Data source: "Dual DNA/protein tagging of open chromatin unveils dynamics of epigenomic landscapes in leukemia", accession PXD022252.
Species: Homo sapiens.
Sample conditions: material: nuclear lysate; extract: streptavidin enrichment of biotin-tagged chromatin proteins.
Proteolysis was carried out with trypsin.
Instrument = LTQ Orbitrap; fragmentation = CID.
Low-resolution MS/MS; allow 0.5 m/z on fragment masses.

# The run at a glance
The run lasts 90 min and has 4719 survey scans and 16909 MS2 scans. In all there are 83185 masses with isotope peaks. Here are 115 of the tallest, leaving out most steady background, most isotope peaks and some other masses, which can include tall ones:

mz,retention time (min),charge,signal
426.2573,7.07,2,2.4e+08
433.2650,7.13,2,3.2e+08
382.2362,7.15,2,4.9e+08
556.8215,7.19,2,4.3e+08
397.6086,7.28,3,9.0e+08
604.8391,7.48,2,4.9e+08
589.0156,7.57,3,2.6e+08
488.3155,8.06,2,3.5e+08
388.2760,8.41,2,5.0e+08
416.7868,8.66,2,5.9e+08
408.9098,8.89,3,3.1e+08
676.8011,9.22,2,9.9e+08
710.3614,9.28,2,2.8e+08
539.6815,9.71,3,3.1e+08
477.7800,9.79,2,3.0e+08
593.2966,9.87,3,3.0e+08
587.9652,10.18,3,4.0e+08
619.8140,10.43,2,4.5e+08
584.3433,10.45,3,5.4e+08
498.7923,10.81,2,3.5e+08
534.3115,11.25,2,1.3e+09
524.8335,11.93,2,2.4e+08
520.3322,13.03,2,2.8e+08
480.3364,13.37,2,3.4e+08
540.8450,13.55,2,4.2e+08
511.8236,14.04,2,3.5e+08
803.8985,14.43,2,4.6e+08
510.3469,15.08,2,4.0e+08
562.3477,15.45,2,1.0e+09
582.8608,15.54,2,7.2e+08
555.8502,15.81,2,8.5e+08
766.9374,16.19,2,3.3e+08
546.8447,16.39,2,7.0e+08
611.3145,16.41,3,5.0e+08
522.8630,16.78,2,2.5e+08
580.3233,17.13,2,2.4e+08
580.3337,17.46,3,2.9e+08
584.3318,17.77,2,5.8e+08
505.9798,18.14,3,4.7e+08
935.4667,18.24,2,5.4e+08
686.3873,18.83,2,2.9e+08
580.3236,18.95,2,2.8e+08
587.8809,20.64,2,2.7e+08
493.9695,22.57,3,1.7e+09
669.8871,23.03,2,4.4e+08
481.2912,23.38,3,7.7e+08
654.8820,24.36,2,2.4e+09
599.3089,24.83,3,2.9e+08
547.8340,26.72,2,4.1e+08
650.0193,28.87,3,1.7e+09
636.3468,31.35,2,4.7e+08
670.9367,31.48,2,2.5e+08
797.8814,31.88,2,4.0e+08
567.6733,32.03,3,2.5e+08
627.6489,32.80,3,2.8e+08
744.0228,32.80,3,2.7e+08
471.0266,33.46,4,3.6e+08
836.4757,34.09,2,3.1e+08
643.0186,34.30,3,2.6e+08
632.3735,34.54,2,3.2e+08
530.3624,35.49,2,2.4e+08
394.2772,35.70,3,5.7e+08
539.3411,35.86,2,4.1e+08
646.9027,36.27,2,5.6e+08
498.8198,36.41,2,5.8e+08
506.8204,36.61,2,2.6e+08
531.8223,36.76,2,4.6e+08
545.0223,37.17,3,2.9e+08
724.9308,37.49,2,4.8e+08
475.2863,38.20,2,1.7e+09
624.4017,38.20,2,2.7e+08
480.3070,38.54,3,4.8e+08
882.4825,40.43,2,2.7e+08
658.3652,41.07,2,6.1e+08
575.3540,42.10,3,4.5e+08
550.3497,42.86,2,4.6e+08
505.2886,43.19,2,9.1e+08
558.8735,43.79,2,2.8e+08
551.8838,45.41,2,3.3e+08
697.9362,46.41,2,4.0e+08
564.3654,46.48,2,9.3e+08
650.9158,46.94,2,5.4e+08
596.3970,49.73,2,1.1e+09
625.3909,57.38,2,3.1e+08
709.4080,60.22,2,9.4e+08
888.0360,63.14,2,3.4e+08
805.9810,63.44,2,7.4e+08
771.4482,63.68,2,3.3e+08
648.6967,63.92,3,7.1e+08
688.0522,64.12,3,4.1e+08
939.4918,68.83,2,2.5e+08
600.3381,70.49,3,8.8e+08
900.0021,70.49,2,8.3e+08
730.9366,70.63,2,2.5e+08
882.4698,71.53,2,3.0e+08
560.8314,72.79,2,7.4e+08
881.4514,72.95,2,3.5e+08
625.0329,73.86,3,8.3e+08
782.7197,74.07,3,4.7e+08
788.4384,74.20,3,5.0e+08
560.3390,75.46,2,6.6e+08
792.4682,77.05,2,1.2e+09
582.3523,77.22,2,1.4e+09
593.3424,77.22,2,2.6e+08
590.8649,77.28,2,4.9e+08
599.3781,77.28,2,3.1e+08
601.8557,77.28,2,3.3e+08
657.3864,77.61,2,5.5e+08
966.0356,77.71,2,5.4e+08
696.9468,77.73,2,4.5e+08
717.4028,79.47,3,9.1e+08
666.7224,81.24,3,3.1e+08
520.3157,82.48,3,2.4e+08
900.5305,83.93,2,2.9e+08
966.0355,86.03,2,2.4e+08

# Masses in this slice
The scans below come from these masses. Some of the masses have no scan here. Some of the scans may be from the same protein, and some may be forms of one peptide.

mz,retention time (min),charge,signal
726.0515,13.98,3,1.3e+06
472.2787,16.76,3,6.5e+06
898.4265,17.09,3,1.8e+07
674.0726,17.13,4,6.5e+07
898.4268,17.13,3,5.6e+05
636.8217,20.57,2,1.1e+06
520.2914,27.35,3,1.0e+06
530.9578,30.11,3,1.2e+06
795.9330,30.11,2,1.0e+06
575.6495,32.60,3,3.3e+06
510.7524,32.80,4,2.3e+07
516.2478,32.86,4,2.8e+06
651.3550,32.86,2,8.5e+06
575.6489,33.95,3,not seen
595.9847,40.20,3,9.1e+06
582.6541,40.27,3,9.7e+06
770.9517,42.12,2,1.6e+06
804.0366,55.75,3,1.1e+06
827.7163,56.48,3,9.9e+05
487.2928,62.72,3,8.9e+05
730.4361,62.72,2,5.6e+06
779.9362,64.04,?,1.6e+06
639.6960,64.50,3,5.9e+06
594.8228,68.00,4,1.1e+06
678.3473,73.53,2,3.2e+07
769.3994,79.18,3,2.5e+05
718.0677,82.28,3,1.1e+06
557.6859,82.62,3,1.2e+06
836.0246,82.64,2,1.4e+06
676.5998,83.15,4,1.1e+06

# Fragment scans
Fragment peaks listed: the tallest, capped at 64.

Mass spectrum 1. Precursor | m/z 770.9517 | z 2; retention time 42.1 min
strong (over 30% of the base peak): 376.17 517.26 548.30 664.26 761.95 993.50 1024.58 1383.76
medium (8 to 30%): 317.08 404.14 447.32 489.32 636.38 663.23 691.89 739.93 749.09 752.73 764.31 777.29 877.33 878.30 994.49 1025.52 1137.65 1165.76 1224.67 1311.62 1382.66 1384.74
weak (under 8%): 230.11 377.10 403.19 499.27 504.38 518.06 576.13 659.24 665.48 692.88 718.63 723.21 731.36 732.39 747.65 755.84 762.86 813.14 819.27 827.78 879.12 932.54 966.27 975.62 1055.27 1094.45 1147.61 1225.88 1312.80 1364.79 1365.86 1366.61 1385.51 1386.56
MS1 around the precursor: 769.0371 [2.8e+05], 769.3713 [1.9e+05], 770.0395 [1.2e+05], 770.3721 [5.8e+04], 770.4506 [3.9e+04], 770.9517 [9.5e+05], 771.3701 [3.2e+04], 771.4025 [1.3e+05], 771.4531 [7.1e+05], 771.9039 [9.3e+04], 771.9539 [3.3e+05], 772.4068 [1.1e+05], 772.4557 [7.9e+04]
Candidate peptides:
1) [TMT6plex]-SSIFLTDTAK[TMT6plex] (99%)
From: Tryptophan--tRNA ligase, cytoplasmic (WARS1, P23381)
Fragment annotation: 447.32 y2, 548.30 y3, 663.23 y4, 764.31 y5, 877.33 y6, 1024.58 y7, 1137.65 y8, 1224.67 y9, 317.08 b1, 404.14 b2, 517.26 b3, 664.26 b4, 777.29 b5, 993.50 b7, 1094.45 b8, 1165.76 b9, 499.27 b3-H2O, 975.62 b7-H2O, 1147.61 b9-H2O, 489.32 a3, 636.38 a4, 376.17 y1 or a2, 761.95 parent-H2O++, 518.06 b3 isotope, 994.49 b7 isotope, 1025.52 y7 isotope

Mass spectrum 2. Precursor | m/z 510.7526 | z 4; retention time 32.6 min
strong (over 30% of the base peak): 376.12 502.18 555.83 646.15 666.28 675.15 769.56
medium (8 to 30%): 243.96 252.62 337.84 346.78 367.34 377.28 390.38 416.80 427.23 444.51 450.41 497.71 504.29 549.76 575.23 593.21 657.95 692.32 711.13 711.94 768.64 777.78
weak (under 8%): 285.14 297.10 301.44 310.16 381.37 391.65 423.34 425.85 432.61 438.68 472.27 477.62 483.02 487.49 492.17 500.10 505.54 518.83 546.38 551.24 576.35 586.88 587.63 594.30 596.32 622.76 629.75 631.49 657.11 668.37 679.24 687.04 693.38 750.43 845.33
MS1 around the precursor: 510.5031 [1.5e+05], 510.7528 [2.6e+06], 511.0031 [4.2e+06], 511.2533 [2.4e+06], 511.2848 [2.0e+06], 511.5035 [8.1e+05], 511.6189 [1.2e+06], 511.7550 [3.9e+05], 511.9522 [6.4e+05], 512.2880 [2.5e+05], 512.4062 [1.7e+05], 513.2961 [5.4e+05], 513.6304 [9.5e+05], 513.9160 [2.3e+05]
Candidate peptides:
1) [TMT6plex]-DFTVSAMHGDMDQK[TMT6plex] (99%)
From: Eukaryotic initiation factor 4A-I (EIF4A1, P60842)
Fragment annotation: 376.12 y1, 504.29 y2, 252.62 y2++, 750.43 y4, 675.15 y10++, 450.41 y10+++, 492.17 b2, 593.21 b3, 692.32 b4, 346.78 b4++, 390.38 b5++, 646.15 b10++, 711.13 b11++, 768.64 b12++, 575.23 b3-H2O, 377.28 y1 isotope, 576.35 b3-H2O isotope, 594.30 b3 isotope, 693.38 b4 isotope

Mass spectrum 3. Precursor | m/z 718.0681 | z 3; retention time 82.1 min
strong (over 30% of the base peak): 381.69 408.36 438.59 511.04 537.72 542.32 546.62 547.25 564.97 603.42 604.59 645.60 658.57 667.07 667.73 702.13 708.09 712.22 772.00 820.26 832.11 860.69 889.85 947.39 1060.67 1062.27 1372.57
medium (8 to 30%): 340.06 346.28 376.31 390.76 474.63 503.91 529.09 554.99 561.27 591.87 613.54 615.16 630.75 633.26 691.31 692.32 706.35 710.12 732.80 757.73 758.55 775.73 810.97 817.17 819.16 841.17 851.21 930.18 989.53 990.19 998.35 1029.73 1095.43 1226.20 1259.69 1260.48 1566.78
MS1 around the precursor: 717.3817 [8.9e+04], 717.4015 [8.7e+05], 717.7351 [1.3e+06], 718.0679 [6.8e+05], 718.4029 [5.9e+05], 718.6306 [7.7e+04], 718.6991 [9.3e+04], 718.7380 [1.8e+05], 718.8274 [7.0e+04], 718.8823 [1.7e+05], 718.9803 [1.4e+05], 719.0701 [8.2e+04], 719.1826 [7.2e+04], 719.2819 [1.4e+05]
Candidate peptides:
1) [TMT6plex]-LAQHTLQALQSELDSLR (99%)
From: Protein CASP (CUX1, Q13948)
Fragment annotation: 819.16 y7, 947.39 y8, 474.63 y8++, 1060.67 y9, 1259.69 y11, 630.75 y11++, 1372.57 y12, 542.32 b3, 340.06 b4++, 390.76 b5++, 546.62 b8++, 667.73 b10++, 775.73 b12++, 832.11 b13++, 889.85 b14++, 989.53 b16++, 658.57 b10-H2O++, 537.72 y14+++ or b8-H2O++, 603.42 y5 or b9++, 712.22 parent-H2O+++

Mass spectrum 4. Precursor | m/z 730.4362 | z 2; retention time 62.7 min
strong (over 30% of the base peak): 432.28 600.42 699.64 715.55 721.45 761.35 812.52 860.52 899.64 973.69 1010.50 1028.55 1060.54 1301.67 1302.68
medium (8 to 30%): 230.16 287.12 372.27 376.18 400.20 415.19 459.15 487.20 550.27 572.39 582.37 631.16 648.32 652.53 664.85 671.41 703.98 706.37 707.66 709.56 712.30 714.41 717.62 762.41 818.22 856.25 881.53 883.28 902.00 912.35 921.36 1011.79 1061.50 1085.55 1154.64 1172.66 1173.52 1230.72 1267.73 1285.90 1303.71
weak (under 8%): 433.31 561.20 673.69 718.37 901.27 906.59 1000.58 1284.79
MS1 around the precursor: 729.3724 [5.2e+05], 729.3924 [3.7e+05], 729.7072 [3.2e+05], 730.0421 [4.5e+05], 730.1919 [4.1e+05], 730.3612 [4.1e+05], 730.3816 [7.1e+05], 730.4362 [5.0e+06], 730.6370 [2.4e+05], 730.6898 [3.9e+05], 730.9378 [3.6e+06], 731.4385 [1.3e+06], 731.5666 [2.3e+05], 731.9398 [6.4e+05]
Candidate peptides:
1) [TMT6plex]-GLSLVLSEGSLR (99%)
From: Integrator complex subunit 1 (INTS1, Q8N201)
Fragment annotation: 432.28 y4, 561.20 y5, 648.32 y6, 761.35 y7, 860.52 y8, 973.69 y9, 1060.54 y10, 287.12 b1, 400.20 b2, 487.20 b3, 600.42 b4, 699.64 b5, 812.52 b6, 899.64 b7, 1028.55 b8, 1085.55 b9, 1172.66 b10, 1285.90 b11, 415.19 y4-NH3, 582.37 b4-H2O, 881.53 b7-H2O, 1010.50 b8-H2O, 1154.64 b10-H2O, 1267.73 b11-H2O, 372.27 a2, 459.15 a3, 572.39 a4, 671.41 a5, 1000.58 a8, 721.45 parent-H2O++, 433.31 y4 isotope, 762.41 y7 isotope, 1061.50 y10 isotope

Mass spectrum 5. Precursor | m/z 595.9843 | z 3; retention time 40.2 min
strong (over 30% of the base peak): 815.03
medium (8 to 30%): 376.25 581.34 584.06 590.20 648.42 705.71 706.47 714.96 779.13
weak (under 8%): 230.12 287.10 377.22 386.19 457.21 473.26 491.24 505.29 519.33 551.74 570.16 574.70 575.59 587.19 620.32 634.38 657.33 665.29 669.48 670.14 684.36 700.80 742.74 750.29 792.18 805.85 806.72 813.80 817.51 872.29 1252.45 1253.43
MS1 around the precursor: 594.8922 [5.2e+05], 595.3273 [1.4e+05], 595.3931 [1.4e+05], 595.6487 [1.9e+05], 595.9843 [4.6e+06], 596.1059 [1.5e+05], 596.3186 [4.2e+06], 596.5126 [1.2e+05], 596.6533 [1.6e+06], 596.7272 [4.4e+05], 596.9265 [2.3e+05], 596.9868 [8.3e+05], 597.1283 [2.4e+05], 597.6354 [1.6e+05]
Candidate peptides:
1) [TMT6plex]-GVAINMVTEEDK[TMT6plex] with a sodium ion in place of a proton (+21.982 Da) (unlocalised) (90%)
From: Eukaryotic initiation factor 4A-I (EIF4A1, P60842)
Fragment annotation: 376.25 y1, 491.24 y2, 620.32 y3, 700.80 y10++, 287.10 b1, 457.21 b3, 570.16 b4, 684.36 b5, 584.06 b9++, 648.42 b10++, 705.71 b11++, 590.20 parent-H2O+++, 377.22 y1 isotope

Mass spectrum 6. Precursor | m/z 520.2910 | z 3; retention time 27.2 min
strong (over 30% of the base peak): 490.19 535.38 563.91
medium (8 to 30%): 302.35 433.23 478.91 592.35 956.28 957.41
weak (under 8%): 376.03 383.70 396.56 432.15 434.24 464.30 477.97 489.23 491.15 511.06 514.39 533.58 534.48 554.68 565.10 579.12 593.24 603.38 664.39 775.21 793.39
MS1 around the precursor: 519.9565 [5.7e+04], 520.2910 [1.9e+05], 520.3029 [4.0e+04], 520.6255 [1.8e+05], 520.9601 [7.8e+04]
Candidate peptides:
1) [TMT6plex]-SFGASGGYIGGK[TMT6plex] (99%)
From: Serine palmitoyltransferase 2 (SPTLC2, O15270)
Fragment annotation: 433.23 y2, 490.19 y3, 603.38 y4, 302.35 y4++, 793.39 b7, 956.28 b8, 478.91 b8++, 535.38 b9++, 563.91 b10++, 554.68 b10-H2O++, 592.35 b4 or b11++, 514.39 parent-H2O+++, 434.24 y2 isotope, 491.15 y3 isotope, 957.41 b8 isotope

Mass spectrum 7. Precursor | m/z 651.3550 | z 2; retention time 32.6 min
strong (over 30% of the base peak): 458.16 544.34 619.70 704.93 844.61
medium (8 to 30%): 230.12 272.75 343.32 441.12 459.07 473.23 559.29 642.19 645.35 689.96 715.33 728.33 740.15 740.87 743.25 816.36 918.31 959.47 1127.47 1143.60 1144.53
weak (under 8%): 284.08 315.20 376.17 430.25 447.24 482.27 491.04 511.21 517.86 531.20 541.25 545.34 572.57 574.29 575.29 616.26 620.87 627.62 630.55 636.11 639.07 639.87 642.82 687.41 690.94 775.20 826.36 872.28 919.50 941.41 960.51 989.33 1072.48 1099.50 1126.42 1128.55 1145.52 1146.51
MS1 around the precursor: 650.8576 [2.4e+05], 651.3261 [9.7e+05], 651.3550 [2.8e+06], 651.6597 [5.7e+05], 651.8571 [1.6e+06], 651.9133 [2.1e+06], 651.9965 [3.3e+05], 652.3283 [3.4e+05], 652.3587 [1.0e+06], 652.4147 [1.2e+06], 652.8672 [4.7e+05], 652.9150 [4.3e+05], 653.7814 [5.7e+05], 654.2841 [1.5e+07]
Candidate peptides:
1) [TMT6plex]-LSEGVEPWR (99%)
From: Histone acetyltransferase KAT6A (KAT6A, Q92794)
Fragment annotation: 458.16 y3, 743.25 y6, 872.28 y7, 959.47 y8, 343.32 b1, 430.25 b2, 559.29 b3, 616.26 b4, 715.33 b5, 844.61 b6, 1127.47 b8, 441.12 y3-NH3, 541.25 b3-H2O, 826.36 b6-H2O, 315.20 a1, 531.20 a3, 687.41 a5, 816.36 a6, 642.19 parent-H2O++, 459.07 y3 isotope, 960.51 y8 isotope, 1128.55 b8 isotope

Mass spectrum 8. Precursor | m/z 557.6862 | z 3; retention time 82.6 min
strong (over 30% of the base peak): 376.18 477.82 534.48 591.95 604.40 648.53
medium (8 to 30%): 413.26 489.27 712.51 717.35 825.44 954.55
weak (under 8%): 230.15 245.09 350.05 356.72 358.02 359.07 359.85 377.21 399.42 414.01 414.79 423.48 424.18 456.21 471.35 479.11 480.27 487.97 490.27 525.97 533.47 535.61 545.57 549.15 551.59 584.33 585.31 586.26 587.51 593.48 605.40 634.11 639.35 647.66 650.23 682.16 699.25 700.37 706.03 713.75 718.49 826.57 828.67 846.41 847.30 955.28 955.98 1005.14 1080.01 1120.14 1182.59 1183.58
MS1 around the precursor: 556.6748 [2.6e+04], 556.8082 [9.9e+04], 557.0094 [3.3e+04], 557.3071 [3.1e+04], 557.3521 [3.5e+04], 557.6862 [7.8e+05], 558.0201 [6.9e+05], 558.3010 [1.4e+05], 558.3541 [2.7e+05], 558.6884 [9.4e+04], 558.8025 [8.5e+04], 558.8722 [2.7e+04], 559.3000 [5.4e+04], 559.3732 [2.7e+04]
Candidate peptides:
1) [TMT6plex]-ILQQIELDLK[TMT6plex] (99%)
From: Eukaryotic initiation factor 4A-I (EIF4A1, P60842)
Fragment annotation: 376.18 y1, 489.27 y2, 604.40 y3, 717.35 y4, 846.41 y5, 424.18 y5++, 480.27 y6++, 456.21 b2, 584.33 b3, 712.51 b4, 825.44 b5, 413.26 b5++, 954.55 b6, 477.82 b6++, 534.48 b7++, 1182.59 b8, 591.95 b8++, 648.53 b9++, 586.26 y3-H2O, 414.79 y5-H2O++, 377.21 y1 isotope, 490.27 y2 isotope, 605.40 y3 isotope, 718.49 y4 isotope, 826.57 b5 isotope, 847.30 y5 isotope, 1183.58 b8 isotope

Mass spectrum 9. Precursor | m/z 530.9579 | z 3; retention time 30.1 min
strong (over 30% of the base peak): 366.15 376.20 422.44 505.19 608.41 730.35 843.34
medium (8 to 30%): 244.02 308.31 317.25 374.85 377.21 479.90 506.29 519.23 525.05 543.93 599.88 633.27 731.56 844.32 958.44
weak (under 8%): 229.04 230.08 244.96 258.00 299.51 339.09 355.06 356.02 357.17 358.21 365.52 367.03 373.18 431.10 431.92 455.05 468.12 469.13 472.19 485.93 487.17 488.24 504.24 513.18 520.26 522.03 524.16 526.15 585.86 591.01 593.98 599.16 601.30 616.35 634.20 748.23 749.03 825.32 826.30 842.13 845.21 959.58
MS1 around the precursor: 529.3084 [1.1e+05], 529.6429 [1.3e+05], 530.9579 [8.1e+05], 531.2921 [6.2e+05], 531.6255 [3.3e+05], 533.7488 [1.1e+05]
Candidate peptides:
1) [TMT6plex]-LEEELDQEK[TMT6plex] (99%)
From: Rho GTPase-activating protein 22 (ARHGAP22, Q7Z5H3)
Fragment annotation: 376.20 y1, 505.19 y2, 633.27 y3, 317.25 y3++, 748.23 y4, 374.85 y4++, 431.10 y5++, 472.19 b2, 601.30 b3, 730.35 b4, 366.15 b4++, 843.34 b5, 422.44 b5++, 958.44 b6, 479.90 b6++, 543.93 b7++, 608.41 b8++, 825.32 b5-H2O, 525.05 parent-H2O+++, 377.21 y1 isotope, 506.29 y2 isotope, 634.20 y3 isotope, 826.30 b5-H2O isotope, 844.32 b5 isotope, 959.58 b6 isotope

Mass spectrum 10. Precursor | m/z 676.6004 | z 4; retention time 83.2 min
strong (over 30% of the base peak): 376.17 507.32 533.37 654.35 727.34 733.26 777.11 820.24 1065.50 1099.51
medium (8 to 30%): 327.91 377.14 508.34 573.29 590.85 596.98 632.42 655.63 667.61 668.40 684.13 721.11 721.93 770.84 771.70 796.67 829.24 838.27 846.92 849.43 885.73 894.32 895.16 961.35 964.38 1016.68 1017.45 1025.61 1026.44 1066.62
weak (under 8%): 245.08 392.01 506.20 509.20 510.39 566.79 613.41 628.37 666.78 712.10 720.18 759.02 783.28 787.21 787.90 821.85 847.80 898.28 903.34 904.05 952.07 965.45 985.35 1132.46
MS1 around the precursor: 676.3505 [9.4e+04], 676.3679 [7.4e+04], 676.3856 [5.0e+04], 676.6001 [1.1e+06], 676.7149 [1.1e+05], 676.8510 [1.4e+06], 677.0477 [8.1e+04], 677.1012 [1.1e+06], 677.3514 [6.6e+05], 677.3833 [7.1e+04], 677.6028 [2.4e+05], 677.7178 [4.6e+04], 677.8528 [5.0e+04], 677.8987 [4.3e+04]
Candidate peptides:
1) [TMT6plex]-LTEFEDTPTSQLTIDEFMK[TMT6plex] (99%)
From: Transcription factor IIIB 90 kDa subunit (BRF1, Q92994)
Fragment annotation: 376.17 y1, 507.32 y2, 654.35 y3, 327.91 y3++, 783.28 y4, 898.28 y5, 506.20 y6++, 613.41 y8++, 721.11 y10++, 820.24 y12++, 573.29 b3, 849.43 b5, 964.38 b6, 1065.50 b7, 533.37 b7++, 632.42 b9++, 796.67 b12++, 846.92 b13++, 961.35 b15++, 1025.61 b16++, 1099.51 b17++, 666.78 b10-H2O++, 952.07 b15-H2O++, 1016.68 b16-H2O++, 377.14 y1 isotope, 508.34 y2 isotope, 965.45 b6 isotope, 1066.62 b7 isotope

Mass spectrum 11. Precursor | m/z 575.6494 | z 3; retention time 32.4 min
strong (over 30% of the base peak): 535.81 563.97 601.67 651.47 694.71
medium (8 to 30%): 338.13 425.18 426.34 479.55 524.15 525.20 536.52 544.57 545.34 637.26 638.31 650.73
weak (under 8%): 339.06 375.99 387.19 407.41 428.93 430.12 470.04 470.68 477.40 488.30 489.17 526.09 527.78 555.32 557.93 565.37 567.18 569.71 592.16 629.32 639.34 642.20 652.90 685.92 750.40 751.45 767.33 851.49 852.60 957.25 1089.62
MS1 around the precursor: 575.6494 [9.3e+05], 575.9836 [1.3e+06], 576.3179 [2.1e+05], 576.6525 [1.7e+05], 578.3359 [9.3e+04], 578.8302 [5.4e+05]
Candidate peptides:
1) [TMT6plex]-AEAQGSTTLLVSYR (99%)
From: Nuclear pore membrane glycoprotein 210 (NUP210, Q8TEM1)
Fragment annotation: 338.13 y2, 425.18 y3, 524.15 y4, 637.26 y5, 750.40 y6, 851.49 y7, 629.32 b4, 488.30 b8++, 544.57 b9++, 601.67 b10++, 650.73 b11++, 694.71 b12++, 535.81 b9-H2O++, 569.71 parent-H2O+++, 525.20 y4 isotope, 852.60 y7 isotope

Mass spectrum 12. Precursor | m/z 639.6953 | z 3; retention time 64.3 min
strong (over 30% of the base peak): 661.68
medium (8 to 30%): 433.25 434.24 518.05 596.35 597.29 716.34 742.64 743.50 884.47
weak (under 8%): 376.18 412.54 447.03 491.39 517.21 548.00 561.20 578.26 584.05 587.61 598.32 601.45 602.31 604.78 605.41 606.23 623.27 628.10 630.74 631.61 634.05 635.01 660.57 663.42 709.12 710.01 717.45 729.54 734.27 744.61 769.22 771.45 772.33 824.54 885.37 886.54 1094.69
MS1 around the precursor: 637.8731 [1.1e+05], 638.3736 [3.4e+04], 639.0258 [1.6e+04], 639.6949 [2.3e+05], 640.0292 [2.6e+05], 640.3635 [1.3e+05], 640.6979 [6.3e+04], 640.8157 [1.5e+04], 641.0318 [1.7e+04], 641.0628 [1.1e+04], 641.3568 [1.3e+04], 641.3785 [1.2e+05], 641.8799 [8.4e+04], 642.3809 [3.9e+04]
Candidate peptides:
1) [TMT6plex]-EEDIPAPLNLYGK[TMT6plex] (99%)
From: Methionine adenosyltransferase 2 subunit beta (MAT2B, Q9NZL9)
Fragment annotation: 376.18 y1, 433.25 y2, 596.35 y3, 517.21 y7++, 601.45 y9++, 716.34 b4, 884.47 b6, 1094.69 b8, 548.00 b8++, 604.78 b9++, 661.68 b10++, 742.64 b11++, 434.24 y2 isotope, 597.29 y3 isotope, 717.45 b4 isotope, 885.37 b6 isotope

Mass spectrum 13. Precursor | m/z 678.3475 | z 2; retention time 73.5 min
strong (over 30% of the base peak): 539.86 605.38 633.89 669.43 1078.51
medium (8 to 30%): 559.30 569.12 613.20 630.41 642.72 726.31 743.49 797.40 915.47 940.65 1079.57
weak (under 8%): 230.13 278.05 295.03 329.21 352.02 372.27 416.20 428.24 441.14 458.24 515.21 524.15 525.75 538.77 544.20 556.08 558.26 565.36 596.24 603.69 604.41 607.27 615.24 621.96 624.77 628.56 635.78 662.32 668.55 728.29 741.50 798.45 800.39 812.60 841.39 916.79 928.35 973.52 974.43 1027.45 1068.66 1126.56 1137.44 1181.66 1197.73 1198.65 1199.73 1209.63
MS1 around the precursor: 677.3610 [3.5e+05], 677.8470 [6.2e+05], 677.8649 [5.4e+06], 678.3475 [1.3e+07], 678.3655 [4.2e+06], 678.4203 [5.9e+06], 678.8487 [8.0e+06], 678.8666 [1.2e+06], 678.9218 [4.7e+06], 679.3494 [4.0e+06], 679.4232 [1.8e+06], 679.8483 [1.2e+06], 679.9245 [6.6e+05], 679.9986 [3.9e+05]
Candidate peptides:
1) [TMT6plex]-VVMALGDYMGA (99%)
From: Eukaryotic initiation factor 4A-I (EIF4A1, P60842)
Fragment annotation: 278.05 y3, 441.14 y4, 613.20 y6, 726.31 y7, 797.40 y8, 928.35 y9, 1027.45 y10, 428.24 b2, 559.30 b3, 630.41 b4, 743.49 b5, 800.39 b6, 915.47 b7, 1078.51 b8, 1209.63 b9, 669.43 parent-H2O++, 798.45 y8 isotope, 1079.57 b8 isotope

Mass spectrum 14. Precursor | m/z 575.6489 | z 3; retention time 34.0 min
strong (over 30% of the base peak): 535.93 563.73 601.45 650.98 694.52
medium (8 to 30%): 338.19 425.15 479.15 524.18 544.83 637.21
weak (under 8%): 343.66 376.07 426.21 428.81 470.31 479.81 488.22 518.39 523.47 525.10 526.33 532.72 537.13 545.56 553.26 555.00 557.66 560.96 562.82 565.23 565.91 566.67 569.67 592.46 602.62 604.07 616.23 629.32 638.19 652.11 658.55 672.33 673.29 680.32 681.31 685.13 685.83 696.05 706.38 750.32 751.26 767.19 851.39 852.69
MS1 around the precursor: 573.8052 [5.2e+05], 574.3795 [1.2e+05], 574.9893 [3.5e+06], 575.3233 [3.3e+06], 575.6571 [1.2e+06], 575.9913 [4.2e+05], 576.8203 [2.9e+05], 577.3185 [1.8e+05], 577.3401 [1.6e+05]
The same precursor as scan 11, but 2 min later. Recurring here: scan 11's b11++, b12++, y2, y3, y4, y5, y6 and y7.
Candidate peptides:
1) [TMT6plex]-AEAQGSTTLLVSYR (90%)
From: Nuclear pore membrane glycoprotein 210 (NUP210, Q8TEM1)
Fragment annotation: 338.19 y2, 425.15 y3, 524.18 y4, 637.21 y5, 750.32 y6, 851.39 y7, 488.22 b8++, 544.83 b9++, 601.45 b10++, 650.98 b11++, 694.52 b12++, 479.15 b8-H2O++, 535.93 b9-H2O++, 525.10 y4 isotope, 638.19 y5 isotope, 751.26 y6 isotope

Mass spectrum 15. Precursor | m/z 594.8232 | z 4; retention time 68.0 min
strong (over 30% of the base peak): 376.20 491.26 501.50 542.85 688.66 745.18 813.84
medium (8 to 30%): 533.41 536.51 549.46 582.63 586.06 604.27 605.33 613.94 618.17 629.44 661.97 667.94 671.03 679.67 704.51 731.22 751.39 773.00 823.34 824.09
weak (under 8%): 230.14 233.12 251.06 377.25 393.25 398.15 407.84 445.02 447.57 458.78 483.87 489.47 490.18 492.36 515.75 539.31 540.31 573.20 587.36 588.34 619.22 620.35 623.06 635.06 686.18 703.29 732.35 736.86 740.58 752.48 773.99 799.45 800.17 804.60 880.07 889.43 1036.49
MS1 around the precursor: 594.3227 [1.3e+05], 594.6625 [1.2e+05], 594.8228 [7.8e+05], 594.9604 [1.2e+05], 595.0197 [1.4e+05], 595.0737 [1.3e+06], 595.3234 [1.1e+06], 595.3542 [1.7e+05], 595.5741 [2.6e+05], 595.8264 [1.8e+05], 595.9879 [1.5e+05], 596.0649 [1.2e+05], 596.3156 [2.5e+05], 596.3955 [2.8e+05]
Candidate peptides:
1) [TMT6plex]-YPQLTGFHSDLHFLDK[TMT6plex] (99%)
From: Formin-like protein 1 (FMNL1, O95466)
Fragment annotation: 376.20 y1, 491.26 y2, 604.27 y3, 751.39 y4, 501.50 y6++, 671.03 y9++, 773.00 y11++, 823.34 y12++, 549.46 y12+++, 880.07 y13++, 393.25 b1, 490.18 b2, 618.17 b3, 731.22 b4, 889.43 b6, 1036.49 b7, 688.66 b10++, 745.18 b11++, 813.84 b12++, 542.85 b12+++, 629.44 b14+++, 667.94 b15+++, 377.25 y1 isotope, 492.36 y2 isotope, 605.33 y3 isotope, 619.22 b3 isotope, 732.35 b4 isotope, 752.48 y4 isotope

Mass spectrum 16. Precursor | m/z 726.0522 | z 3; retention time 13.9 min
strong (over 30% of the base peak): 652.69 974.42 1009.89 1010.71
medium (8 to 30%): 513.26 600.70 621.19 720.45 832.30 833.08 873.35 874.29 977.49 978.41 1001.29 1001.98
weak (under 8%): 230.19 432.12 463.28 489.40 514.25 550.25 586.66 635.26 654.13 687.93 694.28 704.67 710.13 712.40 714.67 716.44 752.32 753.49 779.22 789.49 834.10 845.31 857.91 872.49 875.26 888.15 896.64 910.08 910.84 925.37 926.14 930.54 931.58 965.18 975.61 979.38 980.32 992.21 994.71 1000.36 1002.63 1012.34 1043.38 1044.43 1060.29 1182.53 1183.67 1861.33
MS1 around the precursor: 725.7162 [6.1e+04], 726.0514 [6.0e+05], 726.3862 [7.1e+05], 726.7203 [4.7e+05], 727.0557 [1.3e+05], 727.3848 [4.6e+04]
Candidate peptides:
1) [TMT6plex]-PGESSGEGLRPQMASSK[TMT6plex] (99%)
From: Mediator of RNA polymerase II transcription subunit 1 (MED1, Q15648)
Fragment annotation: 463.28 y2, 550.25 y3, 621.19 y4, 752.32 y5, 977.49 y7, 489.40 y7++, 652.69 y10++, 832.30 y14++, 925.37 y16++, 513.26 b3, 873.35 b7, 930.54 b8, 1043.38 b9, 600.70 b10++, 857.91 b15++, 1182.53 b10-NH3, 720.45 parent-H2O+++, 931.58 b8 isotope, 978.41 y7 isotope, 1044.43 b9 isotope, 1183.67 b10-NH3 isotope

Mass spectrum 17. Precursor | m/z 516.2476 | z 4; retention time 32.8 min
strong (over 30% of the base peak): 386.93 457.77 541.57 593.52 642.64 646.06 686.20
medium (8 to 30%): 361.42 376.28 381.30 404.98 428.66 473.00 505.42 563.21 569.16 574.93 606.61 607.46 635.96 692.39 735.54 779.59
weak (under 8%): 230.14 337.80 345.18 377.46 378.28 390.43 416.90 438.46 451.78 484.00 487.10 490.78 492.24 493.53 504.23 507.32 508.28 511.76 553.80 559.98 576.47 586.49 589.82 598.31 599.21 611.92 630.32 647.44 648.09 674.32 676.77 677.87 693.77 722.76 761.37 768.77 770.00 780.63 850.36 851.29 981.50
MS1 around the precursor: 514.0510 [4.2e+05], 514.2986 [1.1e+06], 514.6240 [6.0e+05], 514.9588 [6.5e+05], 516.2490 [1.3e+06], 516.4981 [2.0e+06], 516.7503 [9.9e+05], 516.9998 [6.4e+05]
Compared with scan 2, the neutral mass is about 21.98 Da heavier. Recurring here: that scan's b2, b3, b4, b10++ and y1. Shifted by that mass, divided by the ion's charge: scan 2's y10++ to 686.20, y10+++ to 457.77.
Candidate peptides:
1) [TMT6plex]-DFTVSAMHGDMDQK[TMT6plex] and a sodium ion in place of a proton (+21.982 Da), position not fixed by the fragments (90%)
From: Eukaryotic initiation factor 4A-I (EIF4A1, P60842)
Fragment annotation: 376.28 y1, 386.93 y4++, 473.00 y6++, 541.57 y7++, 361.42 y7+++, 606.61 y8++, 404.98 y8+++, 642.64 y9++, 428.66 y9+++, 686.20 y10++, 457.77 y10+++, 735.54 y11++, 345.18 b1, 492.24 b2, 593.52 b3, 692.39 b4, 779.59 b5, 981.50 b7, 559.98 b8++, 646.06 b10++, 780.63 b5 isotope

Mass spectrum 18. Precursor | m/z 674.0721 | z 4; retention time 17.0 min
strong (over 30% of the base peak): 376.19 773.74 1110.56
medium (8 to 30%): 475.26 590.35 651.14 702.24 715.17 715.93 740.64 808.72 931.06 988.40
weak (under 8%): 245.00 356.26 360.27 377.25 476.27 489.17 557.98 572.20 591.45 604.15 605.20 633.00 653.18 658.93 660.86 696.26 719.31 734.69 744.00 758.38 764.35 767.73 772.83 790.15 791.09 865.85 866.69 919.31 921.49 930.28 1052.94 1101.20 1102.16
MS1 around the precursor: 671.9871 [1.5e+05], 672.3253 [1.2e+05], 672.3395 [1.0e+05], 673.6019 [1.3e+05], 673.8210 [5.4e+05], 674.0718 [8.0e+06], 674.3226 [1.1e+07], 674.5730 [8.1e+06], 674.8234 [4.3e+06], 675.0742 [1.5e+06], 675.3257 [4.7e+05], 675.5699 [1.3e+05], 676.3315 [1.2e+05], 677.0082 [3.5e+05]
Candidate peptides:
1) [TMT6plex]-VGGGGTAGGDRWEGEDEDEDVK[TMT6plex] (99%)
From: Eukaryotic translation initiation factor 3 subunit J (EIF3J, O75822)
Fragment annotation: 376.19 y1, 475.26 y2, 590.35 y3, 360.27 y4++, 604.15 y8++, 790.15 y11++, 557.98 b11++, 651.14 b12++, 715.17 b13++, 808.72 b15++, 865.85 b16++, 988.40 b18++, 1052.94 b19++, 702.24 y4-NH3, 377.25 y1 isotope, 476.27 y2 isotope, 591.45 y3 isotope

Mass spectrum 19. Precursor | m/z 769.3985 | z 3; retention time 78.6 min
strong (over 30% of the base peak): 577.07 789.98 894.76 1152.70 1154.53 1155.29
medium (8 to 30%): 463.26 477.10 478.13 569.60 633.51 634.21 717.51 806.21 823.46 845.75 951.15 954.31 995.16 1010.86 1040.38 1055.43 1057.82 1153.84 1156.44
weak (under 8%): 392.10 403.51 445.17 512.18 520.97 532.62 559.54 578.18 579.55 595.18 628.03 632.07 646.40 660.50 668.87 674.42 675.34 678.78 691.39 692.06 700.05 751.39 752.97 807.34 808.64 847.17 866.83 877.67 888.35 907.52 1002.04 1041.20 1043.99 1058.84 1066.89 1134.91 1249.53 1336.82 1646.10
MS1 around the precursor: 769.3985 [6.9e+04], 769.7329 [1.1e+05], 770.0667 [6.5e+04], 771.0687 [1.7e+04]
Candidate peptides:
1) [TMT6plex]-DSPYNFSNPPITVLEDIR (90%)
From: Zinc finger homeobox protein 4 (ZFHX4, Q86UP3)
Fragment annotation: 1055.43 y9, 1152.70 y10, 577.07 y10++, 634.21 y11++, 806.21 b5, 477.10 b6++, 1040.38 b7, 1154.53 b8, 1057.82 b17-H2O++, 807.34 b5 isotope, 1041.20 b7 isotope, 1153.84 y10 isotope

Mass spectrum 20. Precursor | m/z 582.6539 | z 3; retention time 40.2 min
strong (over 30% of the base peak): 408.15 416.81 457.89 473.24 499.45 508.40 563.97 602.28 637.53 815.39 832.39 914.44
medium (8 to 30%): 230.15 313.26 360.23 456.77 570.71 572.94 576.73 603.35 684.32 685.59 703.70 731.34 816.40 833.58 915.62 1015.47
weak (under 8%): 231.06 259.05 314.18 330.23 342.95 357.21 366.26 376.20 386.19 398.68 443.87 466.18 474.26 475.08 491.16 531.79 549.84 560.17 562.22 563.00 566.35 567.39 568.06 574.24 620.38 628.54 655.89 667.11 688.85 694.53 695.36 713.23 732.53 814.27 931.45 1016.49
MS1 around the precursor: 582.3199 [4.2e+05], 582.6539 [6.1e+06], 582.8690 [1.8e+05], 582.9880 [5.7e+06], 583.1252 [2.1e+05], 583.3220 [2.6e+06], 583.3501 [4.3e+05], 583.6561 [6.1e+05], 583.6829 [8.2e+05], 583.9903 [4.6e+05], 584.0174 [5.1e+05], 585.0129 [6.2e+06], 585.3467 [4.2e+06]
Against scan 5, the neutral mass is about 39.99 Da lighter. Shared peaks include that scan's b5 and y1. Moved by the same mass, divided by the ion's charge: that scan's b11++ to 685.59.
Candidate peptides:
1) [TMT6plex]-GVAINMVTEED[Dehydrated]K[TMT6plex] (80%)
2) [TMT6plex]-GVAINMVTE[Dehydrated]EDK[TMT6plex] (5%)
3) anything else (15%)
Positional isomers that this scan does not fully resolve.
From: Eukaryotic initiation factor 4A-I (EIF4A1, P60842)
Fragment annotation (first sequence): 376.20 y1, 473.24 y2, 602.28 y3, 731.34 y4, 366.26 y4++, 832.39 y5, 416.81 y5++, 931.45 y6, 466.18 y6++, 531.79 y7++, 386.19 b2, 684.32 b5, 815.39 b6, 408.15 b6++, 914.44 b7, 457.89 b7++, 1015.47 b8, 508.40 b8++, 572.94 b9++, 637.53 b10++, 685.59 b11++, 499.45 b8-H2O++, 563.97 b9-H2O++, 576.73 parent-H2O+++, 474.26 y2 isotope, 603.35 y3 isotope, 732.53 y4 isotope, 816.40 b6 isotope, 833.58 y5 isotope, 915.62 b7 isotope, 1016.49 b8 isotope

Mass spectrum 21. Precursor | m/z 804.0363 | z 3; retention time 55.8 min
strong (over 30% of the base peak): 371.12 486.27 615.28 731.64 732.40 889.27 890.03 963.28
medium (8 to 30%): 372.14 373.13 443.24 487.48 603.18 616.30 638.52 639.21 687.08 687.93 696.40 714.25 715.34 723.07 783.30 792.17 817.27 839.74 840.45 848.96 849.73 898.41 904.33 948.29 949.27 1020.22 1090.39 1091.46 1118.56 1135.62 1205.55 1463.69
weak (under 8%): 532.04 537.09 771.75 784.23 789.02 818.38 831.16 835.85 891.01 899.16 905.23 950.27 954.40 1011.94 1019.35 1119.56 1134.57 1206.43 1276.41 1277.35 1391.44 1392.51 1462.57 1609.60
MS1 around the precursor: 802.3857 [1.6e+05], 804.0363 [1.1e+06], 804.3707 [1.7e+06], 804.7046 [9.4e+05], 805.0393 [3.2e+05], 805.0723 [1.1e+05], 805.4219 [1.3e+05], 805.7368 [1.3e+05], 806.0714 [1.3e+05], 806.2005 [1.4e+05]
Candidate peptides:
1) [TMT6plex]-AAAGDSDSWDADAFSVEDPVR (99%)
From: Eukaryotic translation initiation factor 3 subunit J (EIF3J, O75822)
Fragment annotation: 371.12 y3, 486.27 y4, 714.25 y6, 948.29 y8, 1019.35 y9, 1134.57 y10, 443.24 b3, 817.27 b7, 904.33 b8, 1090.39 b9, 1276.41 b11, 639.21 b11++, 1391.44 b12, 696.40 b12++, 1462.57 b13, 731.64 b13++, 1609.60 b14, 848.96 b15++, 963.28 b17++, 1118.56 b20++, 783.30 y7-H2O, 839.74 b15-H2O++, 603.18 y11++ or b10++, 615.28 b5 or y5, 889.27 b16-H2O++ or y16-H2O++, 898.41 y16++ or b16++, 1020.22 b18++ or y19++, 1205.55 y11 or b10, 715.34 y6 isotope, 818.38 b7 isotope, 905.23 b8 isotope, 1091.46 b9 isotope, 1277.35 b11 isotope

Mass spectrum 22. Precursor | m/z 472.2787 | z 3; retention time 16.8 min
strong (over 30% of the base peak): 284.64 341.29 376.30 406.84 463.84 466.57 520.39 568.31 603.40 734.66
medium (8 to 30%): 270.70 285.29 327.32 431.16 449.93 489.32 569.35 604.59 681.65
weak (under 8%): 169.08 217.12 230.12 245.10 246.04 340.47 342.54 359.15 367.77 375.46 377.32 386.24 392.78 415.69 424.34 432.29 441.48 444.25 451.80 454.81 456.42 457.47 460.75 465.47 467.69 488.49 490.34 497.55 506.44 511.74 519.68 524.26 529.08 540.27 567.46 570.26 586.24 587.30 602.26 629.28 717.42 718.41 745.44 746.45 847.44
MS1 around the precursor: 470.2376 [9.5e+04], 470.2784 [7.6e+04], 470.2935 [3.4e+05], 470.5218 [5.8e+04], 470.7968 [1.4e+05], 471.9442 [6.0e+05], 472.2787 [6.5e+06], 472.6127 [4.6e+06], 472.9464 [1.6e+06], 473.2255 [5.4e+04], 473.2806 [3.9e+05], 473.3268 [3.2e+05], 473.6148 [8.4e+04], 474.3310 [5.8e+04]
Candidate peptides:
1) [TMT6plex]-SGGHLMNLK[TMT6plex] (99%)
From: Mediator of RNA polymerase II transcription subunit 1 (MED1, Q15648)
Fragment annotation: 376.30 y1, 489.32 y2, 603.40 y3, 734.66 y4, 367.77 y4++, 847.44 y5, 424.34 y5++, 431.16 b3, 568.31 b4, 284.64 b4++, 341.29 b5++, 406.84 b6++, 463.84 b7++, 520.39 b8++, 466.57 parent-H2O+++, 377.32 y1 isotope, 432.29 b3 isotope, 490.34 y2 isotope, 569.35 b4 isotope, 604.59 y3 isotope

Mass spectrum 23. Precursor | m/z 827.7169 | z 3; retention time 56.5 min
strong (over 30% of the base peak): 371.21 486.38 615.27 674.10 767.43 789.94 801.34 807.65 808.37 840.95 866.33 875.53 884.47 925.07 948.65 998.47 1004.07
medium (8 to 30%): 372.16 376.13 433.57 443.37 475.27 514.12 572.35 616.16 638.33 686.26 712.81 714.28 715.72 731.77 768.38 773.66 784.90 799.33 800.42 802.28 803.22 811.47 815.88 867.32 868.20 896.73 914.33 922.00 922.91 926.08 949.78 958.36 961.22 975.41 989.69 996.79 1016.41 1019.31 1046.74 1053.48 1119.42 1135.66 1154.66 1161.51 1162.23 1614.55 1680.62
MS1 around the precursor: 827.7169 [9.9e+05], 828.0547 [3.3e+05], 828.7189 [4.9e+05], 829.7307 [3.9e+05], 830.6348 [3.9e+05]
Relative to scan 21, the neutral mass is about 71.04 Da heavier. Shared peaks include that scan's b3, y3, y4, y6, y8 and y9. Shifted by that mass, divided by the ion's charge: that scan's b8 to 975.41 (b9 here), b9 to 1161.51 (b10 here), b12++ to 731.77 (b13++ here), b13++ to 767.43 (b14++ here), b14 to 1680.62 (b15 here).
Candidate peptides:
1) [TMT6plex]-AAAAGDSDSWDADAFSVEDPVR (99%)
From: Eukaryotic translation initiation factor 3 subunit J (EIF3J, O75822)
Fragment annotation: 371.21 y3, 486.38 y4, 615.27 y5, 714.28 y6, 801.34 y7, 948.65 y8, 1019.31 y9, 443.37 b3, 514.12 b4, 686.26 b6, 975.41 b9, 1161.51 b10, 674.10 b12++, 731.77 b13++, 767.43 b14++, 1680.62 b15, 840.95 b15++, 884.47 b16++, 998.47 b18++, 875.53 b16-H2O++, 925.07 b17-H2O++, 989.69 b18-H2O++, 616.16 y5 isotope, 802.28 y7 isotope, 949.78 y8 isotope

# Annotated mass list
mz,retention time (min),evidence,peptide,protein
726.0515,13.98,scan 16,[TMT6plex]-PGESSGEGLRPQMASSK[TMT6plex],MED1
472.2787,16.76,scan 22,[TMT6plex]-SGGHLMNLK[TMT6plex],MED1
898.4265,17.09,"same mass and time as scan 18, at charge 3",[TMT6plex]-VGGGGTAGGDRWEGEDEDEDVK[TMT6plex],EIF3J
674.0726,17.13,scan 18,[TMT6plex]-VGGGGTAGGDRWEGEDEDEDVK[TMT6plex],EIF3J
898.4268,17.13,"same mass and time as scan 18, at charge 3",[TMT6plex]-VGGGGTAGGDRWEGEDEDEDVK[TMT6plex],EIF3J
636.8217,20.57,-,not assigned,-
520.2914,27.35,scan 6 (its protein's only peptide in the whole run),[TMT6plex]-SFGASGGYIGGK[TMT6plex],SPTLC2 (rests on one peptide)
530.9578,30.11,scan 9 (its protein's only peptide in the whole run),[TMT6plex]-LEEELDQEK[TMT6plex],ARHGAP22 (rests on one peptide)
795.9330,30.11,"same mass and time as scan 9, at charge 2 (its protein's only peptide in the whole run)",[TMT6plex]-LEEELDQEK[TMT6plex],ARHGAP22 (rests on one peptide)
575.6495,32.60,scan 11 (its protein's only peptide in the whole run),[TMT6plex]-AEAQGSTTLLVSYR,NUP210 (rests on one peptide)
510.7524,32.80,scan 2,[TMT6plex]-DFTVSAMHGDMDQK[TMT6plex],EIF4A1
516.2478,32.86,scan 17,[TMT6plex]-DFTVSAMHGDMDQK[TMT6plex] + a sodium ion in place of a proton (+21.982 Da) (site open),EIF4A1
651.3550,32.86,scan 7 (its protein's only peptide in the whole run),[TMT6plex]-LSEGVEPWR,KAT6A (rests on one peptide)
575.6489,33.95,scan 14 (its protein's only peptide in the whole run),[TMT6plex]-AEAQGSTTLLVSYR,NUP210 (rests on one peptide)
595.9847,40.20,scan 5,[TMT6plex]-GVAINMVTEEDK[TMT6plex] with a sodium ion in place of a proton (+21.982 Da) (unlocalised),EIF4A1
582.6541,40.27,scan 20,[TMT6plex]-GVAINMVTEED[Dehydrated]K[TMT6plex] (site uncertain),EIF4A1
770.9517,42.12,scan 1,[TMT6plex]-SSIFLTDTAK[TMT6plex],WARS1
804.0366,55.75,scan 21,[TMT6plex]-AAAGDSDSWDADAFSVEDPVR,EIF3J
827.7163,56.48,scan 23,[TMT6plex]-AAAAGDSDSWDADAFSVEDPVR,EIF3J
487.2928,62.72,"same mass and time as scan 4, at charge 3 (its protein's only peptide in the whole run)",[TMT6plex]-GLSLVLSEGSLR,INTS1 (rests on one peptide)
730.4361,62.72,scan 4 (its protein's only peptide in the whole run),[TMT6plex]-GLSLVLSEGSLR,INTS1 (rests on one peptide)
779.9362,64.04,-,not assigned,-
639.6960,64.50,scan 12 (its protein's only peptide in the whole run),[TMT6plex]-EEDIPAPLNLYGK[TMT6plex],MAT2B (rests on one peptide)
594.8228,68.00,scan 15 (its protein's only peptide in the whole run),[TMT6plex]-YPQLTGFHSDLHFLDK[TMT6plex],FMNL1 (rests on one peptide)
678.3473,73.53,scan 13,[TMT6plex]-VVMALGDYMGA,EIF4A1
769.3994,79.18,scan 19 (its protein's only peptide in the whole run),[TMT6plex]-DSPYNFSNPPITVLEDIR,ZFHX4 (rests on one peptide)
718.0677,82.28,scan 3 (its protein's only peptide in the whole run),[TMT6plex]-LAQHTLQALQSELDSLR,CUX1 (rests on one peptide)
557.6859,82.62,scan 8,[TMT6plex]-ILQQIELDLK[TMT6plex],EIF4A1
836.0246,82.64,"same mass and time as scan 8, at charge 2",[TMT6plex]-ILQQIELDLK[TMT6plex],EIF4A1
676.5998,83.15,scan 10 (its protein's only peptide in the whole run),[TMT6plex]-LTEFEDTPTSQLTIDEFMK[TMT6plex],BRF1 (rests on one peptide)

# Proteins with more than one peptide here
- Scans 2, 5, 8, 13, 17 and 20: 4 peptides of Eukaryotic initiation factor 4A-I (EIF4A1, P60842). These scans cover residues 90-99, 119-129, 296-309 and 370-381 of its 406 residues.
- Scans 16 and 22: 2 peptides of Mediator of RNA polymerase II transcription subunit 1 (MED1, Q15648). These scans cover residues 215-223 and 1413-1429 of its 1581 residues.
- Scans 18, 21 and 23: 3 peptides of Eukaryotic translation initiation factor 3 subunit J (EIF3J, O75822). These scans cover residues 5-26 and 28-49 of its 258 residues.